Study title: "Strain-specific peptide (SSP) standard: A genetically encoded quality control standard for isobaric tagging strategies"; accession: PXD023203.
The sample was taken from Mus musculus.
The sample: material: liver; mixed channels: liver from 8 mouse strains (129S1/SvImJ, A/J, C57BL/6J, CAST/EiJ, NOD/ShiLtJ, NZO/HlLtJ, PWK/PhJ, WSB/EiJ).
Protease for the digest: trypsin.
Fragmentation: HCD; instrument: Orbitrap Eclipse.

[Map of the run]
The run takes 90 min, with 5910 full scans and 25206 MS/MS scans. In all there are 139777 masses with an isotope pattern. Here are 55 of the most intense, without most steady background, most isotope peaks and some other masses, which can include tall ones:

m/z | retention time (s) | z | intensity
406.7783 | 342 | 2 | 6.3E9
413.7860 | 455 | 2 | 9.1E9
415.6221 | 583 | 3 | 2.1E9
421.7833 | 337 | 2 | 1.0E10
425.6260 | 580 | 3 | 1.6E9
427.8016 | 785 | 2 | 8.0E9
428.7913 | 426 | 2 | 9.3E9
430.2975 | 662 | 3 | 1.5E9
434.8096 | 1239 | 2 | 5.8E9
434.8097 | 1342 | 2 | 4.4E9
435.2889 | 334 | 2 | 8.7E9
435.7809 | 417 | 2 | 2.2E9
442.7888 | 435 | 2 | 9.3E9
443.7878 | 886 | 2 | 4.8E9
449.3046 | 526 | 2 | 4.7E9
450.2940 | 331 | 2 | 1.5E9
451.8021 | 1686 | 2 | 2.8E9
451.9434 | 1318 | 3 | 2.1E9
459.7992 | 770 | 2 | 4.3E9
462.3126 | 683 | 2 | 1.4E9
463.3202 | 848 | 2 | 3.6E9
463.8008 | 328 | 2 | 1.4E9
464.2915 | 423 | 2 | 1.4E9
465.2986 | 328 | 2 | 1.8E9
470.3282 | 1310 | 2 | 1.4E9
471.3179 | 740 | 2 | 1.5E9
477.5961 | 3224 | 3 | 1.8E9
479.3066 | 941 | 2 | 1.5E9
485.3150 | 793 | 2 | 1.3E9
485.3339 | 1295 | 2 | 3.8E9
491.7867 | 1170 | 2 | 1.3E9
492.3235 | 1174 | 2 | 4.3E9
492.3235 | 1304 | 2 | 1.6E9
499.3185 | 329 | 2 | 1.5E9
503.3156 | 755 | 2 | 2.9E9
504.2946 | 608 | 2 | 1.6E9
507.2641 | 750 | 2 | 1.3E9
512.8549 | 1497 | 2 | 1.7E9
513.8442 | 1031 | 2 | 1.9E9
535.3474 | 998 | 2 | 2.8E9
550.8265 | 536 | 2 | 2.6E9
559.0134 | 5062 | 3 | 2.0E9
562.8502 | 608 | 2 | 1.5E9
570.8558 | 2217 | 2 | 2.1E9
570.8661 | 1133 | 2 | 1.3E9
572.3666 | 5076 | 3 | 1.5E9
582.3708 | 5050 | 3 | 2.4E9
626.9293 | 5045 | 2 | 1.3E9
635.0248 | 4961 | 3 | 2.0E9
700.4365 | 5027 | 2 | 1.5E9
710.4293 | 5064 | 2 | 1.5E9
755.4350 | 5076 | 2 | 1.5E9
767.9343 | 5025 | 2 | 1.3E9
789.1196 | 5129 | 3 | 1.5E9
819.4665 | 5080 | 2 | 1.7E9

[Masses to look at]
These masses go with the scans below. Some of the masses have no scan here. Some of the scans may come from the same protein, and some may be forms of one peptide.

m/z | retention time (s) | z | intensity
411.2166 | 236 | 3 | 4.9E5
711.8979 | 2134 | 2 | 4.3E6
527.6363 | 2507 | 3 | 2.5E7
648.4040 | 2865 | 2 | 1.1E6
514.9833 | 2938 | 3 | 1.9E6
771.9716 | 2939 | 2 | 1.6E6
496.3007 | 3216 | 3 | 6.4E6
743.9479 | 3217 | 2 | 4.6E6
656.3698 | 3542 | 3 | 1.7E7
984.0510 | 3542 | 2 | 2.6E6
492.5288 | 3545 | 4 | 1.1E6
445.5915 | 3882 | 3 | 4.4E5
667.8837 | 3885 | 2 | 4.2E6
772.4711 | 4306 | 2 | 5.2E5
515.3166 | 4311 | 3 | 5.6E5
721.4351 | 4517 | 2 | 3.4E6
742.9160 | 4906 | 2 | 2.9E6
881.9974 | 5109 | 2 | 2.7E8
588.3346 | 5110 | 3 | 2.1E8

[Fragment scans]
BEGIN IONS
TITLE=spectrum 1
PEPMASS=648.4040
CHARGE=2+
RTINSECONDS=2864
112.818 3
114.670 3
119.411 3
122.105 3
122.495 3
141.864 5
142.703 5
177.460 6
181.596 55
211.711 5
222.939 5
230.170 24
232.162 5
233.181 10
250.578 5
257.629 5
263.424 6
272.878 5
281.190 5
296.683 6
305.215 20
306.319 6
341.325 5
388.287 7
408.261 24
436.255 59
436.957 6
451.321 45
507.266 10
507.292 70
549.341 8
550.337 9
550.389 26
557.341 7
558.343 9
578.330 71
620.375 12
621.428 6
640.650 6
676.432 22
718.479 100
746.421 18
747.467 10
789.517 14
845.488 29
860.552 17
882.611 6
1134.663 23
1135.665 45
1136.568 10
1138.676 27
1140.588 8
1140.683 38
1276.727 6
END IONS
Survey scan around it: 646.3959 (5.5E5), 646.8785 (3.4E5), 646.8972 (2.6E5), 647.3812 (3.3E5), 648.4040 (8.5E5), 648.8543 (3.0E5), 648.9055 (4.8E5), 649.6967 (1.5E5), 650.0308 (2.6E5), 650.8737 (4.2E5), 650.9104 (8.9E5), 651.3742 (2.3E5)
Peak annotations:
| m/z | ion |
|---|---|
| 451.321 | y1 +K(+304.21) |
| 550.389 | y2 +V |
| 621.428 | y3 +A |
| 718.479 | y4 +P |
| 789.517 | y5 +A |
| 860.552 | y6 +A |
| 436.255 | b1 +(+304.21)-M |
| 507.292 | b2 +A |
| 578.330 | b3 +A |
| 746.421 | b5 +PA |
| 845.488 | b6 +V |
| 408.261 | a1 |
| 550.337 | a3 |
| 305.215 | tag ion |
Plausible peptides:
  (+304.21)-MAAPAVK(+304.21), 99%
From: Kinesin family member 13B (Kif13b, A0A286YCV9)

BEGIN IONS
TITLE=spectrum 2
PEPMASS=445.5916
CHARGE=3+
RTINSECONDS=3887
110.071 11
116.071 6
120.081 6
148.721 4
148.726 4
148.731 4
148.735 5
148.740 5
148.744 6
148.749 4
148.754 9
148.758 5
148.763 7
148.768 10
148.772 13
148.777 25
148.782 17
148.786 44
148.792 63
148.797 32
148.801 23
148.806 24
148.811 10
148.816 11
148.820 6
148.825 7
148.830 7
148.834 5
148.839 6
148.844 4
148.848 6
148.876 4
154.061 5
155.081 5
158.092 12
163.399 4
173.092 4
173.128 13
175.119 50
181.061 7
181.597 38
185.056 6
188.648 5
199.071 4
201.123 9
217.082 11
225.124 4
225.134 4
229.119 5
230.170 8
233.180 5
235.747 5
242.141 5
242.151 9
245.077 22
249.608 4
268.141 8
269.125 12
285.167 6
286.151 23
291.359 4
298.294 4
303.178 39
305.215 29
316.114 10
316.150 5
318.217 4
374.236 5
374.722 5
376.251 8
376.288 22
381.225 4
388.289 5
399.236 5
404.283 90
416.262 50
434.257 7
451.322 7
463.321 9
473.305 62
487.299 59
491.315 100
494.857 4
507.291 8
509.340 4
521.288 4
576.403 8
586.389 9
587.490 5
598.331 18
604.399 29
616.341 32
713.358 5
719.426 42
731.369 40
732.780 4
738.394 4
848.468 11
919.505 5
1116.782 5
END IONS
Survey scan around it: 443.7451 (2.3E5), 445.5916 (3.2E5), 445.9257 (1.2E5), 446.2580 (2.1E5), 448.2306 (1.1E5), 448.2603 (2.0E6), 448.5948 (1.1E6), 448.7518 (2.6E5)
Peak annotations:
| m/z | ion |
|---|---|
| 175.119 | y1 +R |
| 303.178 | y2 +Q |
| 416.262 | y3 +L |
| 487.299 | y4 +A |
| 616.341 | y5 +E |
| 731.369 | y6 +D |
| 404.283 | b1 +(+304.21)-V |
| 491.315 | b2 +S |
| 604.399 | b3 +L |
| 719.426 | b4 +D |
| 848.468 | b5 +E |
| 919.505 | b6 +A |
| 158.092 | y1-NH3 |
| 285.167 | y2-H2O |
| 286.151 | y2-NH3 |
| 399.236 | y3-NH3 |
| 598.331 | y5-H2O |
| 713.358 | y6-H2O |
| 473.305 | b2-H2O |
| 586.389 | b3-H2O |
| 376.288 | a1 |
| 463.321 | a2 |
| 576.403 | a3 |
| 173.128 | internal SL-CO |
| 201.123 | internal SL |
| 217.082 | internal DE-CO |
| 229.119 | internal LD |
| 242.151 | internal LQ |
| 245.077 | internal DE |
| 316.114 | internal DEA |
| 316.150 | internal SLD |
| 305.215 | tag ion |
Plausible peptides:
  (+304.21)-VSLDEALQR, 99%
From: Plectin (Plec, Q9QXS1)

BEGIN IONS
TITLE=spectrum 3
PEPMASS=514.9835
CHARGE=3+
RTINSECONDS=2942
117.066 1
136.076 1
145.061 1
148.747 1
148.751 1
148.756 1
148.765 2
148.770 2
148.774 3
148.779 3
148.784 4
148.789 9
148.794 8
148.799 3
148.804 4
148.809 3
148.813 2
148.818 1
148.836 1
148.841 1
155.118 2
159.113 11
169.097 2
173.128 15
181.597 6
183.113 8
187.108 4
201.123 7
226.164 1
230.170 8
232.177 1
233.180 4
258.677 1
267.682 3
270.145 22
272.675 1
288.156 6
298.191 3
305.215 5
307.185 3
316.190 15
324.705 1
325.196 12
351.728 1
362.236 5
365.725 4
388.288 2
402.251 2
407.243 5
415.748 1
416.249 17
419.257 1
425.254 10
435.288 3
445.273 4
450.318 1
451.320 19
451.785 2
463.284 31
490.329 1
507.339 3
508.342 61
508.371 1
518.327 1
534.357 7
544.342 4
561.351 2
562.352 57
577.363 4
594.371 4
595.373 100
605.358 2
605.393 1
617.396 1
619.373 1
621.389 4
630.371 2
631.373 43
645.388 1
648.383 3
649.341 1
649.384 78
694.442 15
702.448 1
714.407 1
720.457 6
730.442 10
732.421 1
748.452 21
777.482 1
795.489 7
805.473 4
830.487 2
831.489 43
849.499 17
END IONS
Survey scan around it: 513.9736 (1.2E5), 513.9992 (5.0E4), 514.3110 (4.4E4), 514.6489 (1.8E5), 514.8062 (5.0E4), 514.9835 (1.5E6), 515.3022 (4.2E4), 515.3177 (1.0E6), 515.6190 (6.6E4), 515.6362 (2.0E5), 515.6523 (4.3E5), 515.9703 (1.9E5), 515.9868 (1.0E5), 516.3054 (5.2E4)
Peak annotations:
| m/z | ion |
|---|---|
| 451.320 | y1 +K(+304.21) |
| 226.164 | y1^2 |
| 508.342 | y2 +G |
| 595.373 | y3 +S |
| 298.191 | y3^2 |
| 694.442 | y4 +V |
| 795.489 | y5 +T |
| 362.236 | b1 +(+304.21)-G |
| 463.284 | b2 +T |
| 562.352 | b3 +V |
| 649.384 | b4 +S |
| 748.452 | b5 +V |
| 849.499 | b6 +T |
| 490.329 | y2-H2O |
| 577.363 | y3-H2O |
| 777.482 | y5-H2O |
| 445.273 | b2-H2O |
| 544.342 | b3-H2O |
| 631.373 | b4-H2O |
| 730.442 | b5-H2O |
| 831.489 | b6-H2O |
| 435.288 | a2 |
| 534.357 | a3 |
| 621.389 | a4 |
| 720.457 | a5 |
| 117.066 | internal SG-CO |
| 145.061 | internal SG |
| 159.113 | internal VS-CO |
| 169.097 | internal VS-H2O |
| 173.128 | internal TV-CO |
| 183.113 | internal TV-H2O |
| 187.108 | internal VS |
| 201.123 | internal TV |
| 270.145 | internal TVS-H2O |
| 288.156 | internal TVS |
| 305.215 | tag ion |
Plausible peptides:
  (+304.21)-GTVSVTVSGK(+304.21), 99%
From: Plasminogen (Plg, P20918)

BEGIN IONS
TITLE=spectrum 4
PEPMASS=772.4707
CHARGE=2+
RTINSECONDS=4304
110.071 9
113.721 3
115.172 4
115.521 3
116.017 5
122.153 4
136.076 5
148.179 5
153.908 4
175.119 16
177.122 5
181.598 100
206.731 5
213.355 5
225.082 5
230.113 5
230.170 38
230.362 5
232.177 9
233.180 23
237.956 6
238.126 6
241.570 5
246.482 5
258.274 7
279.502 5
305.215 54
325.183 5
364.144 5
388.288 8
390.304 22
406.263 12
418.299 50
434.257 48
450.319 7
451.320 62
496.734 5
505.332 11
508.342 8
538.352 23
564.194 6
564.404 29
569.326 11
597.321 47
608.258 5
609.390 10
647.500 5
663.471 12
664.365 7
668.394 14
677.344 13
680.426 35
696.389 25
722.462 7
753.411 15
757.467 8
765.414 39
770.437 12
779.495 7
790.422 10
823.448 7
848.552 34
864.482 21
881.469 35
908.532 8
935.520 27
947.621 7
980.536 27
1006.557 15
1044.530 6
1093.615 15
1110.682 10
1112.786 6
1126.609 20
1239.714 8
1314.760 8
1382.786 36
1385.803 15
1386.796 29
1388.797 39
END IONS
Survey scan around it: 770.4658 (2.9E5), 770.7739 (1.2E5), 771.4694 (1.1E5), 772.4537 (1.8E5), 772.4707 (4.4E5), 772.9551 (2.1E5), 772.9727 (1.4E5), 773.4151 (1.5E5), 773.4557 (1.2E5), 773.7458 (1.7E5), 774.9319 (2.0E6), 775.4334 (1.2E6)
Peak annotations:
| m/z | ion |
|---|---|
| 451.320 | y1 +K(+304.21) |
| 564.404 | y2 +L |
| 663.471 | y3 +V |
| 848.552 | y5 +GQ |
| 947.621 | y6 +V |
| 1110.682 | y7 +Y |
| 434.257 | b1 +(+304.21)-E |
| 597.321 | b2 +Y |
| 696.389 | b3 +V |
| 753.411 | b4 +G |
| 881.469 | b5 +Q |
| 980.536 | b6 +V |
| 1093.615 | b7 +L |
| 406.263 | a1 |
| 569.326 | a2 |
| 668.394 | a3 |
| 136.076 | imm Y |
| 305.215 | tag ion |
Plausible peptides:
  (+304.21)-EYVGQVLK(+304.21), 99%
From: Interferon regulatory factor 3 (Irf3, P70671)

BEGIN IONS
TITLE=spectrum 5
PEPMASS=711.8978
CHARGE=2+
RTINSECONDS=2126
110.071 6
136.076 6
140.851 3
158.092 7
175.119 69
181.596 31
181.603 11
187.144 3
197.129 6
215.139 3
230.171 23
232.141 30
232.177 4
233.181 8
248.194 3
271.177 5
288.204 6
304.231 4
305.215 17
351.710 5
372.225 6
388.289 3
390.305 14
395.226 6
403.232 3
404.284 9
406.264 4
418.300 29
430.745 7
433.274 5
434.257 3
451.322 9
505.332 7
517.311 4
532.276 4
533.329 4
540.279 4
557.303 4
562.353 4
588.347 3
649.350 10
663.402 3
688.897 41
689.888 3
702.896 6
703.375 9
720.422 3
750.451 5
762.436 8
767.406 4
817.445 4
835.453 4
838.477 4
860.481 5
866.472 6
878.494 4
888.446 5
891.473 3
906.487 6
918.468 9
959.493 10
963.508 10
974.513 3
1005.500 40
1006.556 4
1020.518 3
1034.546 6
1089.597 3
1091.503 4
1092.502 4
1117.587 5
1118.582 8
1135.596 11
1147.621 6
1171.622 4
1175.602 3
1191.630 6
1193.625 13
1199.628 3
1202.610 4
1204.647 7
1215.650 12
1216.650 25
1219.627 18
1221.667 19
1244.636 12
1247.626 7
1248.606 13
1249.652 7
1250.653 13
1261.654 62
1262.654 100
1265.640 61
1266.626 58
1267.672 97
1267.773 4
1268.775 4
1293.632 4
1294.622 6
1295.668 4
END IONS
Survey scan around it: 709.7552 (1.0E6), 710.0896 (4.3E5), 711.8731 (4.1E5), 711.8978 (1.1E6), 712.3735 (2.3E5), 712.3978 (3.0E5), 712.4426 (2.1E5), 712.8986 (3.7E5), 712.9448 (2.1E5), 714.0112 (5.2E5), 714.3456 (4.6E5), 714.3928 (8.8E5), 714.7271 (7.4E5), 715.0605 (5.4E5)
Peak annotations:
| m/z | ion |
|---|---|
| 175.119 | y1 +R |
| 288.204 | y2 +I |
| 517.311 | y5 +GAT |
| 588.347 | y6 +A |
| 703.375 | y7 +S(+27.99) |
| 918.468 | y10 +GTG |
| 1005.500 | y11 +S |
| 418.300 | b1 +(+304.21)-L |
| 505.332 | b2 +S |
| 562.353 | b3 +G |
| 663.402 | b4 +T |
| 720.422 | b5 +G |
| 835.453 | b6 +S(+27.99) |
| 906.487 | b7 +A |
| 963.508 | b8 +G |
| 1034.546 | b9 +A |
| 1135.596 | b10 +T |
| 158.092 | y1-NH3 |
| 271.177 | y2-NH3 |
| 372.225 | y3-NH3 |
| 817.445 | b6-H2O |
| 1117.587 | b10-H2O |
| 390.305 | a1 |
| 878.494 | a7 |
| 1006.556 | a9 |
| 702.896 | precursor-H2O^2 |
| 305.215 | tag ion |
Plausible peptides:
  (+304.21)-LSGTGS(+27.99)AGATIR, 90%
From: Phosphoglucomutase-1 (Pgm1, Q9D0F9)

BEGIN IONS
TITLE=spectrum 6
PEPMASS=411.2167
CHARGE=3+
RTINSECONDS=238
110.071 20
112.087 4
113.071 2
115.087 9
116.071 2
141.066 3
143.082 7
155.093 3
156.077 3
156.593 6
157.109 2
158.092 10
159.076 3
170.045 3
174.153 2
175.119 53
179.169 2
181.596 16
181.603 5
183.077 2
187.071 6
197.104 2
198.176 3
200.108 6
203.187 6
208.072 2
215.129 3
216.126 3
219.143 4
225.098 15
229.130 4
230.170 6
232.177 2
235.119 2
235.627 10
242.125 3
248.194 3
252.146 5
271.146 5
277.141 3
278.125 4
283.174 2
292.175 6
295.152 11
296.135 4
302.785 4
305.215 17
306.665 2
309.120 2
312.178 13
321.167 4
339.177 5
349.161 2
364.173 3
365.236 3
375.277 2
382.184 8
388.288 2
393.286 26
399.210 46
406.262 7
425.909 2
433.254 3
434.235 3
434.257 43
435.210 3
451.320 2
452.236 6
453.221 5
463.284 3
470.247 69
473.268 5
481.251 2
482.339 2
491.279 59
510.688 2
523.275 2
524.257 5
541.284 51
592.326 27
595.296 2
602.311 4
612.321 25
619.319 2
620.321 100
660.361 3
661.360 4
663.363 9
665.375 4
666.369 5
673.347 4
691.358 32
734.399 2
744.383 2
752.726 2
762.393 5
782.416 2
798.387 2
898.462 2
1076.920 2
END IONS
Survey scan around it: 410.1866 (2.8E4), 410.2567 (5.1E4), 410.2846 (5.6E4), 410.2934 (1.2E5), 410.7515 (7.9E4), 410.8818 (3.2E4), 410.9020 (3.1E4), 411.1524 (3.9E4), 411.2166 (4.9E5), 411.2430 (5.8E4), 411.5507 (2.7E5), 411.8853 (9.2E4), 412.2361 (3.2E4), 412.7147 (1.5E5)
Peak annotations:
| m/z | ion |
|---|---|
| 175.119 | y1 +R |
| 312.178 | y2 +H |
| 156.593 | y2^2 |
| 399.210 | y3 +S |
| 200.108 | y3^2 |
| 470.247 | y4 +A |
| 235.627 | y4^2 |
| 541.284 | y5 +A |
| 271.146 | y5^2 |
| 612.321 | y6 +A |
| 306.665 | y6^2 |
| 798.387 | y8 +GE |
| 434.257 | b1 +(+304.21)-E |
| 491.279 | b2 +G |
| 620.321 | b3 +E |
| 691.358 | b4 +A |
| 762.393 | b5 +A |
| 157.109 | y1-H2O |
| 158.092 | y1-NH3 |
| 295.152 | y2-NH3 |
| 382.184 | y3-NH3 |
| 452.236 | y4-H2O |
| 453.221 | y4-NH3 |
| 523.275 | y5-H2O |
| 524.257 | y5-NH3 |
| 595.296 | y6-NH3 |
| 473.268 | b2-H2O |
| 602.311 | b3-H2O |
| 673.347 | b4-H2O |
| 744.383 | b5-H2O |
| 406.262 | a1 |
| 463.284 | a2 |
| 592.326 | a3 |
| 663.363 | a4 |
| 734.399 | a5 |
| 115.087 | internal AA-CO |
| 141.066 | internal AS-H2O |
| 143.082 | internal AA |
| 159.076 | internal AS |
| 187.071 | internal GE |
| 197.104 | internal SH-CO |
| 225.098 | internal SH |
| 278.125 | internal ASH-H2O |
| 296.135 | internal ASH |
| 110.071 | imm H |
| 112.087 | imm R-NH3 |
| 305.215 | tag ion |
Plausible peptides:
  (+304.21)-EGEAAASHR, 99%
From: Endoplasmic reticulum metallopeptidase 1 (Ermp1, Q3UVK0)

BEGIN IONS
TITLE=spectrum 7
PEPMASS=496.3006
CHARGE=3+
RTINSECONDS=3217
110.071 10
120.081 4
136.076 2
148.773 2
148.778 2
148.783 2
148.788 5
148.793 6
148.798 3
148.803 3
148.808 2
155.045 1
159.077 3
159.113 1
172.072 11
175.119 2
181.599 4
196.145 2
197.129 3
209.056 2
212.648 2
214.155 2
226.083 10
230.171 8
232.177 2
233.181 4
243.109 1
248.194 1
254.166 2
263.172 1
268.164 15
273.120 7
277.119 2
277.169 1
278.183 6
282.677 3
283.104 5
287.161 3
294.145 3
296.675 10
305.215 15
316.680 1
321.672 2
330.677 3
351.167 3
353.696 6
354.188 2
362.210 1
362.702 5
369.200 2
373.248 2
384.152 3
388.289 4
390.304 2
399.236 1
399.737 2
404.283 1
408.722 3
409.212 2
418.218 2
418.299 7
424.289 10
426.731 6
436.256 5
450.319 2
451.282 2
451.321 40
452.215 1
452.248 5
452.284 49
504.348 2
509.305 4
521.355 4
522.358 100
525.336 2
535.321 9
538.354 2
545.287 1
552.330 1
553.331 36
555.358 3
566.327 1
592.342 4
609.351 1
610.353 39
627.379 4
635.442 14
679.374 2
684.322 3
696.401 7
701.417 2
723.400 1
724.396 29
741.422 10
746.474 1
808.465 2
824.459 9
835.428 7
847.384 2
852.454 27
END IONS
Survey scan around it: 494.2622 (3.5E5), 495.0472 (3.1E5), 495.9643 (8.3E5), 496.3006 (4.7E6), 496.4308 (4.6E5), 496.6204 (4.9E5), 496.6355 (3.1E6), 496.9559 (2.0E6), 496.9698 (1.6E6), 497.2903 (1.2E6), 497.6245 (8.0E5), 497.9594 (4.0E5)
Peak annotations:
| m/z | ion |
|---|---|
| 451.321 | y1 +K(+304.21) |
| 522.358 | y2 +A |
| 635.442 | y3 +I |
| 452.284 | b1 +(+304.21)-F |
| 553.331 | b2 +T |
| 610.353 | b3 +G |
| 724.396 | b4 +N |
| 852.454 | b5 +Q |
| 504.348 | y2-H2O |
| 746.474 | y4-NH3 |
| 509.305 | y7-H2O^2 |
| 535.321 | b2-H2O |
| 592.342 | b3-H2O |
| 835.428 | b5-NH3 |
| 424.289 | a1 |
| 525.336 | a2 |
| 696.401 | a4 |
| 824.459 | a5 |
| 159.077 | internal TG |
| 172.072 | internal GN |
| 243.109 | internal NQ |
| 273.120 | internal TGN |
| 120.081 | imm F |
| 305.215 | tag ion |
Plausible peptides:
  (+304.21)-FTGNQIAK(+304.21), 99%
From: Xylulose kinase (Xylb, Q3TNA1)

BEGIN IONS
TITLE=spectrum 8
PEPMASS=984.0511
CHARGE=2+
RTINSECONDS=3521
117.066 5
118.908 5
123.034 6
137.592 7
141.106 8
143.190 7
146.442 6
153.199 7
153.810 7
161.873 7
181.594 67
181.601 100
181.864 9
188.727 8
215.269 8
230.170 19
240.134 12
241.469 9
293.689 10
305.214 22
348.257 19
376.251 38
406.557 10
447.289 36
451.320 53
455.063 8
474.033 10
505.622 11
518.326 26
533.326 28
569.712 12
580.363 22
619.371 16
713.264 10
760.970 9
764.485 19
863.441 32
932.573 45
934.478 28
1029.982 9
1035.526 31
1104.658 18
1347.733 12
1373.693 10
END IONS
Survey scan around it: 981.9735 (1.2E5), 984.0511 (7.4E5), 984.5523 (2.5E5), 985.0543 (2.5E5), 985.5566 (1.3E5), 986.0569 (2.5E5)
Peak annotations:
| m/z | ion |
|---|---|
| 451.320 | y1 +K(+304.21) |
| 580.363 | y2 +E |
| 764.485 | y4 +AL |
| 932.573 | y6 +PA |
| 1104.658 | y8 +AT |
| 376.251 | b1 +(+304.21)-A |
| 447.289 | b2 +A |
| 518.326 | b3 +A |
| 619.371 | b4 +T |
| 863.441 | b6 +ED |
| 934.478 | b7 +A |
| 1035.526 | b8 +T |
| 348.257 | a1 |
| 240.134 | internal PAA |
| 305.214 | tag ion |
Plausible peptides:
  (+304.21)-AAATEDATPAALEK(+304.21), 99%
From: Hepatic sodium/bile acid cotransporter (Slc10a1, O08705)

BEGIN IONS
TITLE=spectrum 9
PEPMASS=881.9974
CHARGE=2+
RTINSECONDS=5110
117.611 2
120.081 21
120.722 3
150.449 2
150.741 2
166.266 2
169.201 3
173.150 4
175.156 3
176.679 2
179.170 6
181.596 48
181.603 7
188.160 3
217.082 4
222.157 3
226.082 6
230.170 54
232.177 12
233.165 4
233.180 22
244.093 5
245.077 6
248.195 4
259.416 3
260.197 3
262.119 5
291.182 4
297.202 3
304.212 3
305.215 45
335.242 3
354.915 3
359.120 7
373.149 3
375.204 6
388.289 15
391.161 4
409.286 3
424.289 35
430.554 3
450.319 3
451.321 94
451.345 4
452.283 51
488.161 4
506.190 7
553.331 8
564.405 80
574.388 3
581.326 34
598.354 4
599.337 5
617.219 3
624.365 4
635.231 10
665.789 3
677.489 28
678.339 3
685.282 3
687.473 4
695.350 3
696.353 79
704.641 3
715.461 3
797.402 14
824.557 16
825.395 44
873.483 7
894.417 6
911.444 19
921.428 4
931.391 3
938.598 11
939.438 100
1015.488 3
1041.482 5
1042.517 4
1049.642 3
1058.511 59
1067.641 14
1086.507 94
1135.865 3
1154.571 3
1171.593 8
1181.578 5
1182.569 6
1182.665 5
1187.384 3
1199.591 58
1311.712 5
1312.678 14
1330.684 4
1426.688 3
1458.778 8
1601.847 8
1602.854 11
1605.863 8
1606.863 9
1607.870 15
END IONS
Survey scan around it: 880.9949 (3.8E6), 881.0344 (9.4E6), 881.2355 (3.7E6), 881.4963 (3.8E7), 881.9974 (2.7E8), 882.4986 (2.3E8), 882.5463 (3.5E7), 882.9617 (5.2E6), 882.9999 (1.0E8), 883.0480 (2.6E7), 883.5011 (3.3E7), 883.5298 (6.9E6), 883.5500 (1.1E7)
Peak annotations:
| m/z | ion |
|---|---|
| 451.321 | y1 +K(+304.21) |
| 564.405 | y2 +L |
| 677.489 | y3 +I |
| 824.557 | y4 +F |
| 938.598 | y5 +N |
| 1067.641 | y6 +E |
| 1182.665 | y7 +D |
| 1311.712 | y8 +E |
| 452.283 | b1 +(+304.21)-F |
| 581.326 | b2 +E |
| 696.353 | b3 +D |
| 825.395 | b4 +E |
| 939.438 | b5 +N |
| 1086.507 | b6 +F |
| 1199.591 | b7 +I |
| 1312.678 | b8 +L |
| 678.339 | b3-H2O |
| 921.428 | b5-H2O |
| 1181.578 | b7-H2O |
| 1182.569 | b7-NH3 |
| 424.289 | a1 |
| 553.331 | a2 |
| 797.402 | a4 |
| 911.444 | a5 |
| 1058.511 | a6 |
| 1171.593 | a7 |
| 873.483 | precursor-NH3^2 |
| 217.082 | internal ED-CO |
| 226.082 | internal EN-H2O |
| 244.093 | internal EN |
| 245.077 | internal ED |
| 262.119 | internal NF |
| 359.120 | internal DEN |
| 373.149 | internal ENF-H2O |
| 375.204 | internal NFI |
| 391.161 | internal ENF |
| 488.161 | internal EDEN |
| 506.190 | internal DENF |
| 120.081 | imm F |
| 305.215 | tag ion |
Plausible peptides:
  (+304.21)-FEDENFILK(+304.21), 99%
From: Peptidyl-prolyl cis-trans isomerase A (Ppia, P17742)

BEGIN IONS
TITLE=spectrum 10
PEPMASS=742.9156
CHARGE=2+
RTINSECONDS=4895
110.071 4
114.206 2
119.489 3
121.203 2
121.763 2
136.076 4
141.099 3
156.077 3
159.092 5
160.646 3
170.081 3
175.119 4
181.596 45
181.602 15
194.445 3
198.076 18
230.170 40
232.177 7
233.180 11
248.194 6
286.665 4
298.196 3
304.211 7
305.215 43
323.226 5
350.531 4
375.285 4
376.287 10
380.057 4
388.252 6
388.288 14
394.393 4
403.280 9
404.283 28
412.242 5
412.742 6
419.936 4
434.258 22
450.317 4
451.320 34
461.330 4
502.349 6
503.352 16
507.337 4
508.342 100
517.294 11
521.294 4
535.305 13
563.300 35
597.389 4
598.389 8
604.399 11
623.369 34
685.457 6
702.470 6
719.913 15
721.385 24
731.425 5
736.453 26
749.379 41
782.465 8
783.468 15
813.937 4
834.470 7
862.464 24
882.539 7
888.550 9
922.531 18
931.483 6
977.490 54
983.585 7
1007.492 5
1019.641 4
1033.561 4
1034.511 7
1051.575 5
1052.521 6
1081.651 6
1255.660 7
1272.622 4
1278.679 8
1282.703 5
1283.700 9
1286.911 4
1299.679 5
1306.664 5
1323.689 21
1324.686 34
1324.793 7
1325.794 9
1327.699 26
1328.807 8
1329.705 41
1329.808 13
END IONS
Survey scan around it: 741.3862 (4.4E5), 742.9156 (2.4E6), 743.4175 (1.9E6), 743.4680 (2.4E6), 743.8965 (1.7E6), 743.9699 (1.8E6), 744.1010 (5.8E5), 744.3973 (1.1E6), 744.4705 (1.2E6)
Peak annotations:
| m/z | ion |
|---|---|
| 451.320 | y1 +K(+304.21) |
| 508.342 | y2 +G |
| 623.369 | y3 +D |
| 736.453 | y4 +L |
| 922.531 | y5 +W |
| 1051.575 | y6 +E |
| 434.258 | b1 +(+304.21)-T(+27.99) |
| 563.300 | b2 +E |
| 749.379 | b3 +W |
| 862.464 | b4 +L |
| 977.490 | b5 +D |
| 1034.511 | b6 +G |
| 1033.561 | y6-H2O |
| 535.305 | a2 |
| 721.385 | a3 |
| 834.470 | a4 |
| 159.092 | imm W |
| 305.215 | tag ion |
Plausible peptides:
  (+304.21)-T(+27.99)EWLDGK(+304.21), 90%
From: Peptidyl-prolyl cis-trans isomerase A (Ppia, P17742)

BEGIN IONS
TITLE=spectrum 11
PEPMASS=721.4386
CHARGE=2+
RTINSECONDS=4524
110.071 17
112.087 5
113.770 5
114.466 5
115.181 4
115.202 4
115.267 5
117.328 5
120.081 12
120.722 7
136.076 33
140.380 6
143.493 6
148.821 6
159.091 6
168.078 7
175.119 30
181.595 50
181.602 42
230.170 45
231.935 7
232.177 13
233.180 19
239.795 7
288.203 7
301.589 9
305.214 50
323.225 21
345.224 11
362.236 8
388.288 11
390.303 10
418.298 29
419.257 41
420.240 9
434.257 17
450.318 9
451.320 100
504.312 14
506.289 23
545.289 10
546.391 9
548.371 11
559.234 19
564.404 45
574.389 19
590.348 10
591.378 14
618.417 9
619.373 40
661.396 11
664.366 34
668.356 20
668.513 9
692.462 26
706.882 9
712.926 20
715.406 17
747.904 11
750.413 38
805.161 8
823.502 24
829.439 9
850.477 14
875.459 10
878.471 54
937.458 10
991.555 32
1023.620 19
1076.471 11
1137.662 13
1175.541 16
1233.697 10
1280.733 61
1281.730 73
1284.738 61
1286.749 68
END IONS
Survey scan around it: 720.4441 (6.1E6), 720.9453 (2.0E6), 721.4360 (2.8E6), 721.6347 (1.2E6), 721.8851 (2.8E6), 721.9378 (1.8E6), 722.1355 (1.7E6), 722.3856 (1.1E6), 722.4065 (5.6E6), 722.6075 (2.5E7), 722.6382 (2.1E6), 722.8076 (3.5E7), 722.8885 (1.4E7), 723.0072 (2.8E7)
Peak annotations:
| m/z | ion |
|---|---|
| 451.320 | y1 +K(+304.21) |
| 564.404 | y2 +L |
| 692.462 | y3 +Q |
| 823.502 | y4 +M |
| 1023.620 | y6 +SL |
| 419.257 | b1 +(+304.21)-N |
| 506.289 | b2 +S |
| 619.373 | b3 +L |
| 750.413 | b4 +M |
| 878.471 | b5 +Q |
| 991.555 | b6 +L |
| 546.391 | y2-H2O |
| 591.378 | a3 |
| 850.477 | a5 |
| 712.926 | precursor-NH3^2 |
| 305.214 | tag ion |
Plausible peptides:
  (+304.21)-NSLMQLK(+304.21), 99%
From: Hydroxyproline dehydrogenase (Prodh2, Q8VCZ9)

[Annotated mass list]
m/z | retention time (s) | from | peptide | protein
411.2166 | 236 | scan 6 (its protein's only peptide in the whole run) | (+304.21)-EGEAAASHR | Ermp1 (rests on one peptide)
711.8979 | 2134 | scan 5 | (+304.21)-LSGTGS(+27.99)AGATIR | Pgm1
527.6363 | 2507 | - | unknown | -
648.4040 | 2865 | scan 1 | (+304.21)-MAAPAVK(+304.21) | Kif13b
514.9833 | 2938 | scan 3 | (+304.21)-GTVSVTVSGK(+304.21) | Plg
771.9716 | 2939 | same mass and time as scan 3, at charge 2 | (+304.21)-GTVSVTVSGK(+304.21) | Plg
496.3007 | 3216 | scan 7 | (+304.21)-FTGNQIAK(+304.21) | Xylb
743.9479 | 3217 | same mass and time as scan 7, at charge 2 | (+304.21)-FTGNQIAK(+304.21) | Xylb
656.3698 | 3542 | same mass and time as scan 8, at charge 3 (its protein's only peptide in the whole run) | (+304.21)-AAATEDATPAALEK(+304.21) | Slc10a1 (rests on one peptide)
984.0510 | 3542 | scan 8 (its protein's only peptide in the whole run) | (+304.21)-AAATEDATPAALEK(+304.21) | Slc10a1 (rests on one peptide)
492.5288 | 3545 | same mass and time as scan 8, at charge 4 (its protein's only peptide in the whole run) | (+304.21)-AAATEDATPAALEK(+304.21) | Slc10a1 (rests on one peptide)
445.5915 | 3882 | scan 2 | (+304.21)-VSLDEALQR | Plec
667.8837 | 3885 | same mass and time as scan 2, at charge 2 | (+304.21)-VSLDEALQR | Plec
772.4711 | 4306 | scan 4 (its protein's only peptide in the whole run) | (+304.21)-EYVGQVLK(+304.21) | Irf3 (rests on one peptide)
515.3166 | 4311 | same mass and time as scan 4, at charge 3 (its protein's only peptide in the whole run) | (+304.21)-EYVGQVLK(+304.21) | Irf3 (rests on one peptide)
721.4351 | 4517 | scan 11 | (+304.21)-NSLMQLK(+304.21) | Prodh2
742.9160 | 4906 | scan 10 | (+304.21)-T(+27.99)EWLDGK(+304.21) | Ppia
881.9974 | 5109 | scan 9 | (+304.21)-FEDENFILK(+304.21) | Ppia
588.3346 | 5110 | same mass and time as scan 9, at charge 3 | (+304.21)-FEDENFILK(+304.21) | Ppia

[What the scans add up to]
- Scans 9 and 10: 2 peptides of Peptidyl-prolyl cis-trans isomerase A (Ppia, P17742). These scans cover residues 83-91 and 119-125 of its 164 residues.